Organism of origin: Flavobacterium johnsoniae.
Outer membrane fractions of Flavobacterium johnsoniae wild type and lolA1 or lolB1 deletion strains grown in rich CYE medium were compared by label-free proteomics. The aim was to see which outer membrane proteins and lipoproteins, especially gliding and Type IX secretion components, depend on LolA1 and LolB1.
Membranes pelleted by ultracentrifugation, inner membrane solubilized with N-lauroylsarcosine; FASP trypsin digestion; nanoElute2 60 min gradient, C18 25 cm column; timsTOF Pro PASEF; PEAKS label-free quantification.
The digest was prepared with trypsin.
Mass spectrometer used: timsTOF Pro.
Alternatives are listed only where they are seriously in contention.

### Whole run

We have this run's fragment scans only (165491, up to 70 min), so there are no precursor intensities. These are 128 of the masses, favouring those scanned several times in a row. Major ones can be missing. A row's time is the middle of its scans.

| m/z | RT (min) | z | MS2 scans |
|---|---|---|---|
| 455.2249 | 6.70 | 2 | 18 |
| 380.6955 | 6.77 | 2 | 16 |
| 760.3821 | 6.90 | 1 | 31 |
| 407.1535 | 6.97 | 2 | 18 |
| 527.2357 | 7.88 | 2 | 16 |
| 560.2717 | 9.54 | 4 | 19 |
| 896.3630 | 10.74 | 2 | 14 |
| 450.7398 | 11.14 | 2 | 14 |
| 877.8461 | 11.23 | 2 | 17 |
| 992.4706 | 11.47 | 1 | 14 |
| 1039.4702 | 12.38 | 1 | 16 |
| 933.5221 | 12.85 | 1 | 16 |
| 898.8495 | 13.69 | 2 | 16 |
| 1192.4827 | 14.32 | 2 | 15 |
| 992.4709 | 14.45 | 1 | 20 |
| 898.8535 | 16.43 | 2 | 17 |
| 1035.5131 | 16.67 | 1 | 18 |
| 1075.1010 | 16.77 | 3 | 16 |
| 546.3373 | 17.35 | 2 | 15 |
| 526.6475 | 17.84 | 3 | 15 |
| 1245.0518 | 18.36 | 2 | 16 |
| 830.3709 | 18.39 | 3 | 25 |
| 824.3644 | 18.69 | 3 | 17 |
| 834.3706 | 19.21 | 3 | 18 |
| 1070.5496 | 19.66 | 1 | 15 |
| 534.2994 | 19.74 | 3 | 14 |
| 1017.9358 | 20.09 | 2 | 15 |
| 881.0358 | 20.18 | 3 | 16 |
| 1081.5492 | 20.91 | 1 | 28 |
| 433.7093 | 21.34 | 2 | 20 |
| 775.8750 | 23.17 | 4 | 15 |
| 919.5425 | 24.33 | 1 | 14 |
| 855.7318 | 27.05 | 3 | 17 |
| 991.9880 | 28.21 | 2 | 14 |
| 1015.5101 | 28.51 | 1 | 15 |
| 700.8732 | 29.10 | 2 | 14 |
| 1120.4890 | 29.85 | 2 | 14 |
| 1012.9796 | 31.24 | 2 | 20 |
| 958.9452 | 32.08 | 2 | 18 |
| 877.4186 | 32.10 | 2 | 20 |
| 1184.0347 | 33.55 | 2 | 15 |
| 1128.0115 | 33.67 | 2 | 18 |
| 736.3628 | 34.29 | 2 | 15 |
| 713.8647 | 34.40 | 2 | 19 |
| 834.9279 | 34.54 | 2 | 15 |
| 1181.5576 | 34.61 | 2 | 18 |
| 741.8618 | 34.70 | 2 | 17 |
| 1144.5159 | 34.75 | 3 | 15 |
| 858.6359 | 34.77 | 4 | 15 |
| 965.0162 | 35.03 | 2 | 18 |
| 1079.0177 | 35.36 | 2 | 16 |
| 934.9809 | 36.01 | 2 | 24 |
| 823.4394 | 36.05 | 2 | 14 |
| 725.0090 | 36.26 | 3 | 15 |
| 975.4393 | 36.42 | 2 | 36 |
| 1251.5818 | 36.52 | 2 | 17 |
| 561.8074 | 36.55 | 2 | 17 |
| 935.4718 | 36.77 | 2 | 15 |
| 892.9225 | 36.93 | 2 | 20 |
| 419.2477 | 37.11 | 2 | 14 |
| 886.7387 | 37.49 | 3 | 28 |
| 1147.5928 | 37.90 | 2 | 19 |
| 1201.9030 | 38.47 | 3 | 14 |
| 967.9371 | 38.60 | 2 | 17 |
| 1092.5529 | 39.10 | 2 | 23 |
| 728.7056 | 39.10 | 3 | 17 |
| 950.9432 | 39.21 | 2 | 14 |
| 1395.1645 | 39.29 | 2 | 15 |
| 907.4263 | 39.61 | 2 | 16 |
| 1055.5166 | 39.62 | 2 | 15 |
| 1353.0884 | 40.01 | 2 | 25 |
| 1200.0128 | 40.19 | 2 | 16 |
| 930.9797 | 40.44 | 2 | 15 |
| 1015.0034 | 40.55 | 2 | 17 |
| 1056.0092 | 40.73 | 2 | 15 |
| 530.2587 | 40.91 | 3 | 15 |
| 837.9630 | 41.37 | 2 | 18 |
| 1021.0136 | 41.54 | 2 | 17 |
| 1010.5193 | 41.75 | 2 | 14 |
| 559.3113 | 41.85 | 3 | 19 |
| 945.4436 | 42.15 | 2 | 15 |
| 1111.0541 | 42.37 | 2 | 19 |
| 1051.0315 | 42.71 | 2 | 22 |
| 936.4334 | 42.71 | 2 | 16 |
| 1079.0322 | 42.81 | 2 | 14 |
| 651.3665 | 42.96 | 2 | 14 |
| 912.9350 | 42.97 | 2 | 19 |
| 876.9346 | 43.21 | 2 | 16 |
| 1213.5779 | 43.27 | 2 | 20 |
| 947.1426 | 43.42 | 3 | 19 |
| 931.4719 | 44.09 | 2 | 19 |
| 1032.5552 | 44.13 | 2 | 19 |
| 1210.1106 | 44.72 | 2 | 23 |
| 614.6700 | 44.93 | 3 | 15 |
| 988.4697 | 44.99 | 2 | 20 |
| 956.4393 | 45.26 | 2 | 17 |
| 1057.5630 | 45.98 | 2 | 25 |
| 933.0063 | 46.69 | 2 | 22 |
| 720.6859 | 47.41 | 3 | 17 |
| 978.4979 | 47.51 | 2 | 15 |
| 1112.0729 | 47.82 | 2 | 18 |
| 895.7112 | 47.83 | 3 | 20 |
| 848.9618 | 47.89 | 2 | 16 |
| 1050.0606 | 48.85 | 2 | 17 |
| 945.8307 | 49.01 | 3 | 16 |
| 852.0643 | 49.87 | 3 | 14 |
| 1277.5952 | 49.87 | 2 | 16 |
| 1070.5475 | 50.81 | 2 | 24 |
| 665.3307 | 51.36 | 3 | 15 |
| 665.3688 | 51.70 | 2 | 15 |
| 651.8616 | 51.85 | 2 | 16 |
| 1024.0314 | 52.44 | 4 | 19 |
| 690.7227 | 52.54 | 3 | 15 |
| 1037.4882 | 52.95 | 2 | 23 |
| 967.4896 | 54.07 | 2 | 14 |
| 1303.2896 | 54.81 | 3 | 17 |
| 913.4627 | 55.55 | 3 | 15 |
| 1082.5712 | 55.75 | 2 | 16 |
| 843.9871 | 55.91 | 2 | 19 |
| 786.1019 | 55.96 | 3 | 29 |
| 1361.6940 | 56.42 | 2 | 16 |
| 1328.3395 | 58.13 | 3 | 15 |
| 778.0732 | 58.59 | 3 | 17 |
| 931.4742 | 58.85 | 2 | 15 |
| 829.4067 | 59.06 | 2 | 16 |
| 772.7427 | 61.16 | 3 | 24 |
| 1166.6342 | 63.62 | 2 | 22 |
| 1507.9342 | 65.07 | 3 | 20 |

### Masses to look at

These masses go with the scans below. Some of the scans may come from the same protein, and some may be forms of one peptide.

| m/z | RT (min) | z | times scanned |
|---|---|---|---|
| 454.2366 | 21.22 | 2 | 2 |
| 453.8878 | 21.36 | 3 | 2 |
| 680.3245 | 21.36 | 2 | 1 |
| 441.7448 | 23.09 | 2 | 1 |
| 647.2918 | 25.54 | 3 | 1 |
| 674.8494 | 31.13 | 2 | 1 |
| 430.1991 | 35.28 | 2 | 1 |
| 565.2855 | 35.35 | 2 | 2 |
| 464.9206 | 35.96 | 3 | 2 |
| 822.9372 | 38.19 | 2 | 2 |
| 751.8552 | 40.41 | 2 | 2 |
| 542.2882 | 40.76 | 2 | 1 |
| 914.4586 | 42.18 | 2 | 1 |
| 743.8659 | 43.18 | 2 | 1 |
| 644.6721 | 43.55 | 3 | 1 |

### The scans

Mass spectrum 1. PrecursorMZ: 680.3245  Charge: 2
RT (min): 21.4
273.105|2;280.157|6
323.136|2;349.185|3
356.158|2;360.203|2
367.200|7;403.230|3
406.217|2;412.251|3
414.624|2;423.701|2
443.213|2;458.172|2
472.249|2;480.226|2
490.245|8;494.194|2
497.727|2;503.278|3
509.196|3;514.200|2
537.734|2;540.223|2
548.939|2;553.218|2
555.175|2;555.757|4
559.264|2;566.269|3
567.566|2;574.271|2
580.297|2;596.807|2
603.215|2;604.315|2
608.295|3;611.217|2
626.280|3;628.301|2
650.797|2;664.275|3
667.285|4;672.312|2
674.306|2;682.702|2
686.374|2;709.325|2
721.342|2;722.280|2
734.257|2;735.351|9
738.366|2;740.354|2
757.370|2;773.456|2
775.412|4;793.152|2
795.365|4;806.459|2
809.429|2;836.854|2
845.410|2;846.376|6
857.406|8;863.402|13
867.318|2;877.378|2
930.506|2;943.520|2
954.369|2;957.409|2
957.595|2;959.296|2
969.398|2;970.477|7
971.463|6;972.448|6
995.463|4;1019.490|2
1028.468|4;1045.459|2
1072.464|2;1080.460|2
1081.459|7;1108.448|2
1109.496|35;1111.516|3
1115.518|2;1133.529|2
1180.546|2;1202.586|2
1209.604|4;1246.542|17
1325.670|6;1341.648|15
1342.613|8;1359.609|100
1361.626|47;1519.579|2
Labelled peaks: [(1109.496, "y9"), (1246.542, "y10"), (857.406, "y7"), (972.448, "y8"), (580.297, "y4-H2O"), (738.366, "y6-H2O")]
ID: IHHDTASEFFR
Confidence: fairly confident, 90%
Other candidates: none found
From: Methionine--tRNA ligase (metG, A5FLM7)

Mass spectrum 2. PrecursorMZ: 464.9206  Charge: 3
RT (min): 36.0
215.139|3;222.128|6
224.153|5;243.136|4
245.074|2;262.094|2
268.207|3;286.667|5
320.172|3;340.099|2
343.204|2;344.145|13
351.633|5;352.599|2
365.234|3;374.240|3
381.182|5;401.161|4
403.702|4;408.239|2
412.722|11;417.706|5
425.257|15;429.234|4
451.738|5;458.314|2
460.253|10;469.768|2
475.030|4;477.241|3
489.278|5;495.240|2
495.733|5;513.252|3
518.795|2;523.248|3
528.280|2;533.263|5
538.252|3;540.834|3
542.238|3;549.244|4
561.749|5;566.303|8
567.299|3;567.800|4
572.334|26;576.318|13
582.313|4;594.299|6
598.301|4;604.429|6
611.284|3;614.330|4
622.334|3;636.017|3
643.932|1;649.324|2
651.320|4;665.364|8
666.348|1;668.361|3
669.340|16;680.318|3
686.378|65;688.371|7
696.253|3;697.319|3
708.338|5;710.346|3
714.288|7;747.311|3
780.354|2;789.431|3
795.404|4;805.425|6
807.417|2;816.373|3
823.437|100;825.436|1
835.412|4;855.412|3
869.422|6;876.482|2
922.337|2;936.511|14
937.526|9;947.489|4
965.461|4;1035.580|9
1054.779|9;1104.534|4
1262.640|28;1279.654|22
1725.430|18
Labelled peaks: [(823.437, "y6"), (686.378, "y5"), (1262.640, "y10-NH3"), (572.334, "y4"), (1279.654, "y10"), (669.340, "y5-NH3"), (425.257, "y3"), (936.511, "y7"), (344.145, "internal EDV"), (460.253, "y7-NH3++"), (1035.580, "y8"), (286.667, "y4++"), (243.136, "b2"), (403.702, "y6-NH3++"), (215.139, "a2"), (567.299, "y9-NH3++"), (408.239, "y3-NH3")]
ID: LEDVLHNFHLR
Confidence: confident, 99%
Other candidates: none found
From: TonB-dependent receptor (Fjoh_0763, A5FLX2)

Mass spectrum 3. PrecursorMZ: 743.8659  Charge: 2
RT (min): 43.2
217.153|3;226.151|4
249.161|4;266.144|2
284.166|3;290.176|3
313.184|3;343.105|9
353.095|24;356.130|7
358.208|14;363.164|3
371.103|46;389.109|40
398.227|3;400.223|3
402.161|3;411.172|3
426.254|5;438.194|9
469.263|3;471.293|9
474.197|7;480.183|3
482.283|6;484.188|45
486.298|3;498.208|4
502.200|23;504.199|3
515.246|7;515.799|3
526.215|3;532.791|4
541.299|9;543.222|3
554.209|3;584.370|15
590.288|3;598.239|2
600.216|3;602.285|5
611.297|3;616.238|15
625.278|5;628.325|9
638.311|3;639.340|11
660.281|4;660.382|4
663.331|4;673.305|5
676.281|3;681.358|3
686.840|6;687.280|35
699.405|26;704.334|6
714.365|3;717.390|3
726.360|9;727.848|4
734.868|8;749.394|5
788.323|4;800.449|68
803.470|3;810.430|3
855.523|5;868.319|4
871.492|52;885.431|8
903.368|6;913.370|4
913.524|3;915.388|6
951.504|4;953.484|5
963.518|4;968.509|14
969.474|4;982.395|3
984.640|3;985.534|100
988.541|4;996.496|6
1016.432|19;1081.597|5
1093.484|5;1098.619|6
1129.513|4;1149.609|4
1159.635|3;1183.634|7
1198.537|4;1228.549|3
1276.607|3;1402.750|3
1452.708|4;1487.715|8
Labelled peaks: [(985.534, "y9"), (800.449, "y7"), (871.492, "y8"), (371.103, "b4-H2O"), (484.188, "b5-H2O"), (389.109, "b4"), (687.280, "b7"), (699.405, "y6"), (502.200, "b5"), (1016.432, "b10"), (616.238, "b6"), (584.370, "y5"), (968.509, "y9-NH3"), (358.208, "y3"), (471.293, "y4"), (541.299, "y10-NH3++"), (734.868, "p-H2O++"), (1098.619, "y10"), (903.368, "b9"), (1081.597, "y10-NH3"), (788.323, "b8"), (1129.513, "b11"), (402.161, "internal NATD"), (598.239, "b6-H2O")]
ID: C(pyrocam)GSTLNATDLINPK
Confidence: leaning, 70%
Other candidates: none found
From: Methionine--tRNA ligase (metG, A5FLM7), if the peptide is right

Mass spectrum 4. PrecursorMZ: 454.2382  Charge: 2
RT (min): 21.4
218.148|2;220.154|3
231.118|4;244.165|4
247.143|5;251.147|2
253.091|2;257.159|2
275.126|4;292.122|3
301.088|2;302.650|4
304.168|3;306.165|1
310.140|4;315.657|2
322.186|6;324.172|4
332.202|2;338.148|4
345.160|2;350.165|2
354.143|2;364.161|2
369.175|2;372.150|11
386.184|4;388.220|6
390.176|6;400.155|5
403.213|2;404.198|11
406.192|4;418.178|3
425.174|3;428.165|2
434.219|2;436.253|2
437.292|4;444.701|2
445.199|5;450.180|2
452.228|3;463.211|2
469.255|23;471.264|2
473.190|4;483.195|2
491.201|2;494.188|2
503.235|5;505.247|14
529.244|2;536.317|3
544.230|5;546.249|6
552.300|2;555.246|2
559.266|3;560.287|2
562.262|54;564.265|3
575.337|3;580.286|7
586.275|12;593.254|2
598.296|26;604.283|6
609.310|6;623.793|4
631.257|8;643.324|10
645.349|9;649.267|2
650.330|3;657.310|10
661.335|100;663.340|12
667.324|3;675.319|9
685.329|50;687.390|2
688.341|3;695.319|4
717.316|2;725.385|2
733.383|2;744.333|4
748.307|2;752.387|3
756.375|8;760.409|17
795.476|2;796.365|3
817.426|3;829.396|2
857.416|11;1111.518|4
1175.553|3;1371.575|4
Labelled peaks: [(661.335, "y6"), (562.262, "y5"), (760.409, "y7"), (505.247, "y4"), (404.198, "y3"), (643.324, "y6-H2O"), (247.143, "b2"), (244.165, "y2"), (386.184, "y3-H2O"), (418.178, "internal VGTC(cam)")]
ID: FVVGTC(cam)PK
Confidence: confident, 99%
Other candidates: none found
From: Methionine--tRNA ligase (metG, A5FLM7)
Further peaks fit a co-eluting peptide: IHHDTASEFFR [z=3] - y2 322.186, y3 469.255, b4 503.235, y4 598.296, b5 604.283, b6 675.319, y5 685.329, y7 857.416

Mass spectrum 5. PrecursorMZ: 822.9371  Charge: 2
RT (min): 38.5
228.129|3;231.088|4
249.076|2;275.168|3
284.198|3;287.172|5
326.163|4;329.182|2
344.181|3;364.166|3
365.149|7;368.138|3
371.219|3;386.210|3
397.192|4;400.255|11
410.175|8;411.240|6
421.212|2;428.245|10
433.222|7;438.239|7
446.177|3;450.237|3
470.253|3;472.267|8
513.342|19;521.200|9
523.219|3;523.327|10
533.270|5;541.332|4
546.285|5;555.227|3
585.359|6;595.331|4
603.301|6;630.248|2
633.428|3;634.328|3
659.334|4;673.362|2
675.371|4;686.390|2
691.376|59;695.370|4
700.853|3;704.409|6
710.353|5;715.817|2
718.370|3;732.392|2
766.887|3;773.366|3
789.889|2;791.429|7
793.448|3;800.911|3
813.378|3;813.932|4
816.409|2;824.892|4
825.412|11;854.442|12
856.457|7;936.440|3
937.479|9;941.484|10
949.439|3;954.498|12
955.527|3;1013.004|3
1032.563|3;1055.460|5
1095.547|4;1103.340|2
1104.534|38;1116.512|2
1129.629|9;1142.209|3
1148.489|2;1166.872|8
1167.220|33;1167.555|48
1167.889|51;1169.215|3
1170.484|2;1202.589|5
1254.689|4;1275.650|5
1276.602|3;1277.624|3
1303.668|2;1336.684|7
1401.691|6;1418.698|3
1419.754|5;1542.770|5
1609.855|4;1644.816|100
Labelled peaks: [(691.376, "y6"), (1104.534, "y9"), (513.342, "a6"), (954.498, "b9"), (854.442, "y7"), (400.255, "a5"), (428.245, "b5"), (523.327, "b6-H2O"), (941.484, "y8"), (791.429, "b8"), (438.239, "y3"), (1401.691, "y13-NH3"), (704.409, "b7"), (541.332, "b6"), (813.932, "p-H2O++"), (700.853, "y13-H2O++"), (284.198, "b3"), (275.168, "y2"), (1418.698, "y13"), (686.390, "b7-H2O"), (421.212, "y3-NH3")]
ID: LLGSGIYSYPGVYQK
Confidence: confident, 99%
Other candidates: none found
From: TonB-dependent receptor (Fjoh_0763, A5FLX2)

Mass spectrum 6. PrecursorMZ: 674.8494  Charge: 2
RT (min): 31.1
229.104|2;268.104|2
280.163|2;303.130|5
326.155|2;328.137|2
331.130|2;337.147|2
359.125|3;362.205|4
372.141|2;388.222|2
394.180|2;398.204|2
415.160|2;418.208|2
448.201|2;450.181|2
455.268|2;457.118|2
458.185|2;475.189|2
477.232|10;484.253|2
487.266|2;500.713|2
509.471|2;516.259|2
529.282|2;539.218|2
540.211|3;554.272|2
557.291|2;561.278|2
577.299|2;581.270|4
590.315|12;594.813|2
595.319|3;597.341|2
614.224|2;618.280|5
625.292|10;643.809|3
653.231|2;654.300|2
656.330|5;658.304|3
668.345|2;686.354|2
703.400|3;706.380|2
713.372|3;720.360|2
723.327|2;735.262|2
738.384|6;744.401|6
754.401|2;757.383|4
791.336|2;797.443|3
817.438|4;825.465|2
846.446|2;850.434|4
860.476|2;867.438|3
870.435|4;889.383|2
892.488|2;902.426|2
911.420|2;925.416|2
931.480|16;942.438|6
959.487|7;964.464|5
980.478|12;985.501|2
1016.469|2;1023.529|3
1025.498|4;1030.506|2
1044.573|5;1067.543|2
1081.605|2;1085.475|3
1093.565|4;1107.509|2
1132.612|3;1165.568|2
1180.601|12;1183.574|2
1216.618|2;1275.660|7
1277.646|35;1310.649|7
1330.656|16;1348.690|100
Labelled peaks: [(1348.690, "p"), (1277.646, "y11"), (980.478, "y8"), (1180.601, "y10"), (625.292, "y5"), (738.384, "y6"), (870.435, "b8-NH3"), (1093.565, "y9"), (706.380, "b7-H2O"), (720.360, "y6-H2O")]
ID: APSLNQLYTGER
Confidence: confident, 99%
Other candidates: none found
From: TonB-dependent receptor (Fjoh_0763, A5FLX2)
Further peaks fit a co-eluting peptide: ASGSLNNILDTNK [z=2] - b4 303.130, y3 362.205, y4 477.232, y5 590.315, y6 703.400, b8 757.383, y7 817.438, y8 931.480, b10 985.501, y9 1044.573, y12 1275.660

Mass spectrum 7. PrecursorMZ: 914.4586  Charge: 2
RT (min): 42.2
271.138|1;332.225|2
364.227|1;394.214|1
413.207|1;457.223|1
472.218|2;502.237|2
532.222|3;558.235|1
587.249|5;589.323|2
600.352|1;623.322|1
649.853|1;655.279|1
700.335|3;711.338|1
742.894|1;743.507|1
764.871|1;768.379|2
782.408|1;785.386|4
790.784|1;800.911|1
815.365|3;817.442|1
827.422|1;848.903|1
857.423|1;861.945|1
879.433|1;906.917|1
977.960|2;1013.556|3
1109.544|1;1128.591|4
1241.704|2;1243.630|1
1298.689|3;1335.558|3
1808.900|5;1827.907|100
Labelled peaks: [(1827.907, "p"), (587.249, "b5"), (1128.591, "y11"), (1013.556, "y10"), (815.365, "b7"), (1298.689, "y13"), (700.335, "b6"), (589.323, "y6"), (332.225, "y3"), (649.853, "y13++"), (742.894, "y14++"), (817.442, "y8")]
ID: DLDWGIDVPVEGAEGKK
Confidence: confident, 99%
Other candidates: none found
From: Methionine--tRNA ligase (metG, A5FLM7)

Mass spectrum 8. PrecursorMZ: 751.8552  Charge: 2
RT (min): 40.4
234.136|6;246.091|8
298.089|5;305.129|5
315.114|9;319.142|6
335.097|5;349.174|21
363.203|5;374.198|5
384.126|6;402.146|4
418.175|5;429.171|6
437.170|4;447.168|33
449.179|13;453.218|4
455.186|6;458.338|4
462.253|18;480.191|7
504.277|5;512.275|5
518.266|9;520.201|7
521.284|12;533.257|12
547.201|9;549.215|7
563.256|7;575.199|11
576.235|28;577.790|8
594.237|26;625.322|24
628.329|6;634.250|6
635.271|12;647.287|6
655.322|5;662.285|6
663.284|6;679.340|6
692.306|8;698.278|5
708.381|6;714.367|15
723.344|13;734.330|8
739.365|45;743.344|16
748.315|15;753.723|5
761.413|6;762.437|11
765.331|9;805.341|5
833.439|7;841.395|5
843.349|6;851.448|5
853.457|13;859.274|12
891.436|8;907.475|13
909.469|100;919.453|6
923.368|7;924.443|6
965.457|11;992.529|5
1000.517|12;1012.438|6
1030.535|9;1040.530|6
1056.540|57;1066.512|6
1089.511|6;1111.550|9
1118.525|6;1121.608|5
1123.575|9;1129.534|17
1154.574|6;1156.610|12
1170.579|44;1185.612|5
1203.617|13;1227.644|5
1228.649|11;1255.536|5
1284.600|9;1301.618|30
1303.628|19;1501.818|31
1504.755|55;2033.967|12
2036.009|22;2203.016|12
Labelled peaks: [(909.469, "y8"), (1056.540, "y9"), (739.365, "y6"), (1170.579, "y10"), (447.168, "b4"), (1301.618, "y11"), (594.237, "b5"), (625.322, "y5"), (349.174, "y3"), (462.253, "y4"), (743.344, "p-NH3++"), (1284.600, "y11-NH3"), (315.114, "b3-H2O"), (480.191, "internal SMNF"), (319.142, "internal NFG"), (305.129, "a3")]
ID: NSMNFGINYLDSK
Confidence: confident, 99%
Other candidates: none found
From: TonB-dependent receptor (Fjoh_0763, A5FLX2)

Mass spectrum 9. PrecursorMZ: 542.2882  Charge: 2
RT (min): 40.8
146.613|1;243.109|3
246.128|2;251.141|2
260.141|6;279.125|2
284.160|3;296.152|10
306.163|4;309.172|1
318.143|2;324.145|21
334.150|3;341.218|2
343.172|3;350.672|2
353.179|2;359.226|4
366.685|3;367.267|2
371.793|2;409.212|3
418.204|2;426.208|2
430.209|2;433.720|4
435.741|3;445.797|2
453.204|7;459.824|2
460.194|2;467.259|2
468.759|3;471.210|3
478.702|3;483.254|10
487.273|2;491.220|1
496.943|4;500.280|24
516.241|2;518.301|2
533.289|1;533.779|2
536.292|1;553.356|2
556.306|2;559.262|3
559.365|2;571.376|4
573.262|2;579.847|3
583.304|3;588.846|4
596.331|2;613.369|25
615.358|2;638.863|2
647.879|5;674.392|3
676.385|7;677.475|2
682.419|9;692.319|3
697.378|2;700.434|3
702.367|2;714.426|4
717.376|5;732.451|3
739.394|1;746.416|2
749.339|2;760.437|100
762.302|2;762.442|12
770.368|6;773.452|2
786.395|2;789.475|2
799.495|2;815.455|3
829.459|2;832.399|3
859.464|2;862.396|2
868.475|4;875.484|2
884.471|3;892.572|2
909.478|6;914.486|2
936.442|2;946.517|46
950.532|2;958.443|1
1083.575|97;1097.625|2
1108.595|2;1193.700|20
Labelled peaks: [(760.437, "y6"), (1083.575, "p"), (946.517, "y7"), (613.369, "y5"), (500.280, "y4"), (324.145, "b2"), (296.152, "a2"), (483.254, "y4-NH3"), (453.204, "b3-H2O"), (909.478, "b7"), (471.210, "b3"), (596.331, "y5-NH3"), (533.779, "p-NH3++"), (533.289, "p-H2O++")]
ID: HWFLPLDR
Confidence: confident, 99%
Other candidates: none found
From: Methionine--tRNA ligase (metG, A5FLM7)

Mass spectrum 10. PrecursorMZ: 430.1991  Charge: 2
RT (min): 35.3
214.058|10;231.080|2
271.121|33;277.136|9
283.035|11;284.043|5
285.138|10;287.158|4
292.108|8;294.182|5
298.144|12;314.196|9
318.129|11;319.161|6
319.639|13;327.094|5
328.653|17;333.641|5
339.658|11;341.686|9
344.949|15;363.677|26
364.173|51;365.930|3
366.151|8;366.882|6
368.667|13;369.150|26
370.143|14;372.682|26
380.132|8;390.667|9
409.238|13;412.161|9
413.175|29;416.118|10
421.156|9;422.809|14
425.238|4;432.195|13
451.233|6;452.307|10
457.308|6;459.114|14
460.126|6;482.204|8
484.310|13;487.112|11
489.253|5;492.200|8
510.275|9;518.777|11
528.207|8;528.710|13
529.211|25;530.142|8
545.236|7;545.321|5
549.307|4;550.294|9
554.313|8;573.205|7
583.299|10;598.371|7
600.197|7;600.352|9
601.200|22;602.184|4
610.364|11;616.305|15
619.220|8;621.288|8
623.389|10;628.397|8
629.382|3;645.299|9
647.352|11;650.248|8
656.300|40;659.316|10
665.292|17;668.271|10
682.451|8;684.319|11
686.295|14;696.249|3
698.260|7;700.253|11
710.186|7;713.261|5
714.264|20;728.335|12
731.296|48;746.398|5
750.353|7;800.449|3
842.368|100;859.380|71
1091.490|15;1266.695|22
Labelled peaks: none
ID: not identified

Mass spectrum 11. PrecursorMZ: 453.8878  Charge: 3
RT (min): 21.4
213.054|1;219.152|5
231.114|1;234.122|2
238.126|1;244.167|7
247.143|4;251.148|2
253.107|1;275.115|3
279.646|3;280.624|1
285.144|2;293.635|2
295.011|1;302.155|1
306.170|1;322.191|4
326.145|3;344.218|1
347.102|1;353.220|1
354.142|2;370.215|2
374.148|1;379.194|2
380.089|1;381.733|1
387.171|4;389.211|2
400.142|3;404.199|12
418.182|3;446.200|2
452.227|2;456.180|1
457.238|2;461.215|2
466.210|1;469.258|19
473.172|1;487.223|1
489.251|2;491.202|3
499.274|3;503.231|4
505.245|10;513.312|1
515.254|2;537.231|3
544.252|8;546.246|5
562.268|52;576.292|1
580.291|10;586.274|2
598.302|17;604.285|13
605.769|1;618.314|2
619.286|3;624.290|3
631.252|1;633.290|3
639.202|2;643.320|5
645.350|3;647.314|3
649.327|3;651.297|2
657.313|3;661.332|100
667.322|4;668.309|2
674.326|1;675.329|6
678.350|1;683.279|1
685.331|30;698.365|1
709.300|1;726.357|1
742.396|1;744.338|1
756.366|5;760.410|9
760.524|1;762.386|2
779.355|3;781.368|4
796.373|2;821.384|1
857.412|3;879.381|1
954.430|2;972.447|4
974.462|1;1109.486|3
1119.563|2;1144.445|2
Same neutral mass as scan 1, at another charge and at about the same time. Recurring here: that scan's y7, y8 and y9.
Labelled peaks: [(685.331, "y5"), (469.258, "y3"), (598.302, "y4"), (604.285, "b5"), (580.291, "y4-H2O"), (675.329, "b6"), (546.246, "y9-H2O++"), (756.366, "y6"), (667.322, "y5-H2O"), (503.231, "b4"), (972.447, "y8"), (322.191, "y2"), (857.412, "y7"), (657.313, "b6-H2O"), (1109.486, "y9"), (491.202, "internal HHDT"), (668.309, "y5-NH3"), (251.148, "b2"), (446.200, "b8++"), (586.274, "b5-H2O"), (452.227, "y3-NH3"), (293.635, "b5-H2O++"), (354.142, "internal HDT"), (954.430, "y8-H2O"), (744.338, "b7-H2O"), (576.292, "a5")]
ID: IHHDTASEFFR
Confidence: confident, 99%
Other candidates: none found
From: Methionine--tRNA ligase (metG, A5FLM7)
Further peaks fit a co-eluting peptide: FVVGTC(cam)PK [z=2] - y2 244.167, b2 247.143, y3 404.199, y4 505.245, y5 562.268, y6 661.332

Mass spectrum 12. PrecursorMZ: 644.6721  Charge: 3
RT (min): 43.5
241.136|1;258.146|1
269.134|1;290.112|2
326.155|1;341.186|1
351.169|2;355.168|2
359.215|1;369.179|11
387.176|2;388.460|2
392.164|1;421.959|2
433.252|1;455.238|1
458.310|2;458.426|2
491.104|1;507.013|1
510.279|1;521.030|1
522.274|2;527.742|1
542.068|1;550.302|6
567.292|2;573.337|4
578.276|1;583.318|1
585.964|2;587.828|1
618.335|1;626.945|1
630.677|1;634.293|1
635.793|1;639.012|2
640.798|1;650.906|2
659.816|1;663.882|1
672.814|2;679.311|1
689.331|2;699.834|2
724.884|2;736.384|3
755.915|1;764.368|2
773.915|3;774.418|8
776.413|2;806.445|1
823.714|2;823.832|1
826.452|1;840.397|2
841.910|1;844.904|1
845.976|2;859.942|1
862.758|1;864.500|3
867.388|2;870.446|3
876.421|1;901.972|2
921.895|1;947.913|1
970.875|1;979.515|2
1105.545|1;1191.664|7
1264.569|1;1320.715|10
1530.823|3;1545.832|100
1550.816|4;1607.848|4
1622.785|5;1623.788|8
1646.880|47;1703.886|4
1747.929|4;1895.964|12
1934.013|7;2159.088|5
Labelled peaks: [(1545.832, "y13"), (1646.880, "y14"), (369.179, "b4-H2O"), (1320.715, "y11"), (1191.664, "y10"), (573.337, "y5"), (864.500, "y7"), (870.446, "b16-H2O++"), (724.884, "y12++"), (979.515, "y8"), (901.972, "y16++"), (458.310, "y4"), (840.397, "b8"), (258.146, "a3"), (587.828, "y10-NH3++")]
ID: EGVTPQEVIDKYDGIIR
Confidence: confident, 99%
Other candidates: none found
From: Methionine--tRNA ligase (metG, A5FLM7)

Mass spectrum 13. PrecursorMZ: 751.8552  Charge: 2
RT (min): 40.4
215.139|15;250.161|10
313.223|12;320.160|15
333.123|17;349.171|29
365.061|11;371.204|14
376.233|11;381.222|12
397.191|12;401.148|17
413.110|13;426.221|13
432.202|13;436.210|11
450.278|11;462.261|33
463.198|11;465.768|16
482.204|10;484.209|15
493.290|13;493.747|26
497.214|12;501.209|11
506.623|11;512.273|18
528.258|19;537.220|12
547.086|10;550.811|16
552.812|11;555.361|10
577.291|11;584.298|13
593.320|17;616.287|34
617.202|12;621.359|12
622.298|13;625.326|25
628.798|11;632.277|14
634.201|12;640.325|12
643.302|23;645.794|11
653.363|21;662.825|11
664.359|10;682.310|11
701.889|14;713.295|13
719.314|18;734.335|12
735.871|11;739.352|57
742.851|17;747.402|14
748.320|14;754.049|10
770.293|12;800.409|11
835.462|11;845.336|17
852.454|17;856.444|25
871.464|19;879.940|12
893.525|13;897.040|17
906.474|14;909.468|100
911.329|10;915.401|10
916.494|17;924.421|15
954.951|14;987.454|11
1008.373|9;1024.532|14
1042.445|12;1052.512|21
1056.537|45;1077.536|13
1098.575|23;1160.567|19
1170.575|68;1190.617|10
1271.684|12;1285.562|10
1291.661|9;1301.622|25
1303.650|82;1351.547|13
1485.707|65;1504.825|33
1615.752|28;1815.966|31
Same precursor as scan 8 and at about the same time. The peaks in common include that scan's y3, y4, y5, y6, y8, y9, y10 and y11.
Labelled peaks: [(909.468, "y8"), (1170.575, "y10"), (739.352, "y6"), (1056.537, "y9"), (462.261, "y4"), (349.171, "y3"), (625.326, "y5"), (1301.622, "y11"), (333.123, "b3"), (742.851, "p-H2O++"), (852.454, "y7"), (577.291, "y10-NH3++")]
ID: NSMNFGINYLDSK
Confidence: confident, 99%
Other candidates: none found
From: TonB-dependent receptor (Fjoh_0763, A5FLX2)

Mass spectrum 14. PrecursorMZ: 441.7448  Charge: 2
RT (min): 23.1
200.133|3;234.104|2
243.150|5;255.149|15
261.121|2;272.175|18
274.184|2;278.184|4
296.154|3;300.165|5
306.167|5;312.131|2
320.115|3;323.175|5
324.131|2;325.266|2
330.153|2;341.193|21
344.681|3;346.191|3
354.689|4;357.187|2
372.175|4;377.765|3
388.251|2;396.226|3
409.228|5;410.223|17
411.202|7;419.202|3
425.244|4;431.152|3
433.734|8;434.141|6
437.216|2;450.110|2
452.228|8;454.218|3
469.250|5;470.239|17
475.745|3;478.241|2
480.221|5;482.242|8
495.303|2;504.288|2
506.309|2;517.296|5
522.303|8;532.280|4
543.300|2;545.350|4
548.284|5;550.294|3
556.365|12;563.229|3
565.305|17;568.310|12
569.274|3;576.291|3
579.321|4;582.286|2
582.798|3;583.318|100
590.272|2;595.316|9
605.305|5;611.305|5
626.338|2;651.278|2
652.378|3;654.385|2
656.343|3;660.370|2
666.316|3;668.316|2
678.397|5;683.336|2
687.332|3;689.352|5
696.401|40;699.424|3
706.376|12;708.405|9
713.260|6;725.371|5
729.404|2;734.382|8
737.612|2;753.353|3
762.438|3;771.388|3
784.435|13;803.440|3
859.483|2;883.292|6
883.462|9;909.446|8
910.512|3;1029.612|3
Labelled peaks: [(583.318, "y5"), (696.401, "y6"), (341.193, "y3"), (272.175, "a2"), (470.239, "y4"), (565.305, "y5-H2O"), (452.228, "y4-H2O"), (678.397, "y6-H2O"), (300.165, "b2"), (437.216, "internal LEGH"), (324.131, "internal EGH")]
ID: WILEGHK
Confidence: confident, 98%
Other candidates: none found
From: Methionine--tRNA ligase (metG, A5FLM7)

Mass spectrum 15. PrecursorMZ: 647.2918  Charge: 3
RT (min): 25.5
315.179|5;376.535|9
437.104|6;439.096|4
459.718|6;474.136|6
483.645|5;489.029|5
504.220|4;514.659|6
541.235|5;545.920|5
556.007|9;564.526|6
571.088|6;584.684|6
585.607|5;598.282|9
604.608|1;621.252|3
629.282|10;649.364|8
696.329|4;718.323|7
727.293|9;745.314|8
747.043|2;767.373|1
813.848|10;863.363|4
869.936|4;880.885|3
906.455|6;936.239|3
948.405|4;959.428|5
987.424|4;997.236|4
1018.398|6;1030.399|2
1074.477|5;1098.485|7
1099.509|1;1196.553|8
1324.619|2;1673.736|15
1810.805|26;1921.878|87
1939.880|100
Labelled peaks: [(1939.880, "p"), (1810.805, "y14"), (727.293, "b6-H2O"), (598.282, "y9++"), (745.314, "b6"), (459.718, "y7-NH3++"), (541.235, "y8-NH3++"), (987.424, "b8-H2O"), (1324.619, "y10")]
ID: EGKDWEPYWKDEETK
Confidence: tentative, 60%
Other candidates: none found
From: Methionine--tRNA ligase (metG, A5FLM7), if the peptide is right

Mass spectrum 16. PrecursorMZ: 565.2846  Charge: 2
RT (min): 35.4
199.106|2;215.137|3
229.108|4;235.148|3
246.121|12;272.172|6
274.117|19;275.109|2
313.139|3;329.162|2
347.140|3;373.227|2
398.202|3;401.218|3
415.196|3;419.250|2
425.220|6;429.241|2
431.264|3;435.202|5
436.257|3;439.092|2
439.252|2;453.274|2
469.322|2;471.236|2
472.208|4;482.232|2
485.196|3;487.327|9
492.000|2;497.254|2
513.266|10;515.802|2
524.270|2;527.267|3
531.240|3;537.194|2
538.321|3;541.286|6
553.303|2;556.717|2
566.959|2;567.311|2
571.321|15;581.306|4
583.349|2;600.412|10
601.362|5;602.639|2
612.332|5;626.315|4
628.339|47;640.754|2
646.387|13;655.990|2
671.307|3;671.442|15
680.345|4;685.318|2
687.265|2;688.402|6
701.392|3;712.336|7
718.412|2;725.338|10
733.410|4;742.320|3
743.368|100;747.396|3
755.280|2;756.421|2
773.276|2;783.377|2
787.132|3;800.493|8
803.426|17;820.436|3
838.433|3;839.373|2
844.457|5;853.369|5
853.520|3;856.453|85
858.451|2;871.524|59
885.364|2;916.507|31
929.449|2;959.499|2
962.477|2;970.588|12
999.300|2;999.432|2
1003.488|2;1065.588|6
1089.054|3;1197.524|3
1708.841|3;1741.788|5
Labelled peaks: [(743.368, "y7"), (856.453, "y8"), (628.339, "y6"), (274.117, "b2"), (571.321, "y5"), (246.121, "a2"), (272.172, "y2"), (415.196, "internal WID"), (401.218, "y3")]
ID: SWIDGGLEPR
Confidence: confident, 99%
Other candidates: none found
From: Methionine--tRNA ligase (metG, A5FLM7)
Further peaks fit a co-eluting peptide: TILDSGIGGGLK [z=2] - b2 215.137, y5 431.264, y8 688.402, y9 803.426, y10 916.507

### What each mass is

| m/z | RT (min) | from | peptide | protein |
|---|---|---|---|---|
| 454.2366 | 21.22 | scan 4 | FVVGTC(cam)PK | metG |
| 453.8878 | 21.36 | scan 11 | IHHDTASEFFR | metG |
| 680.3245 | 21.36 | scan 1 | IHHDTASEFFR | metG |
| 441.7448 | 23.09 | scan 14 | WILEGHK | metG |
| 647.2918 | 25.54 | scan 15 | EGKDWEPYWKDEETK (uncertain) | metG, if the peptide is right |
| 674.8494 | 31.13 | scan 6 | APSLNQLYTGER | TonB-dependent receptor (A5FLX2) |
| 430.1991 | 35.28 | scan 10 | no label | - |
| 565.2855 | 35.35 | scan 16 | SWIDGGLEPR | metG |
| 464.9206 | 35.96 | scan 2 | LEDVLHNFHLR | TonB-dependent receptor (A5FLX2) |
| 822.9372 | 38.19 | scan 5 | LLGSGIYSYPGVYQK | TonB-dependent receptor (A5FLX2) |
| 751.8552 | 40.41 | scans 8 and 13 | NSMNFGINYLDSK | TonB-dependent receptor (A5FLX2) |
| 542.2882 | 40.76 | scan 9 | HWFLPLDR | metG |
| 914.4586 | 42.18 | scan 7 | DLDWGIDVPVEGAEGKK | metG |
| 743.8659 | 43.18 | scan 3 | C(pyrocam)GSTLNATDLINPK (uncertain) | metG, if the peptide is right |
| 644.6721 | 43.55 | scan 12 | EGVTPQEVIDKYDGIIR | metG |

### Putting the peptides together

- Scans 1, 4, 7, 9, 11, 12, 14 and 16: 7 peptides of Methionine--tRNA ligase (metG, A5FLM7). These scans cover residues 67-83, 103-113, 142-149, 191-198, 206-212, 225-234 and 239-255 of its 711 residues. Scans 3 and 15 may belong here too.
- Scans 2, 5, 6, 8 and 13: 4 peptides of TonB-dependent receptor (Fjoh_0763, A5FLX2). These scans cover residues 284-296, 567-578, 583-597 and 832-842 of its 891 residues.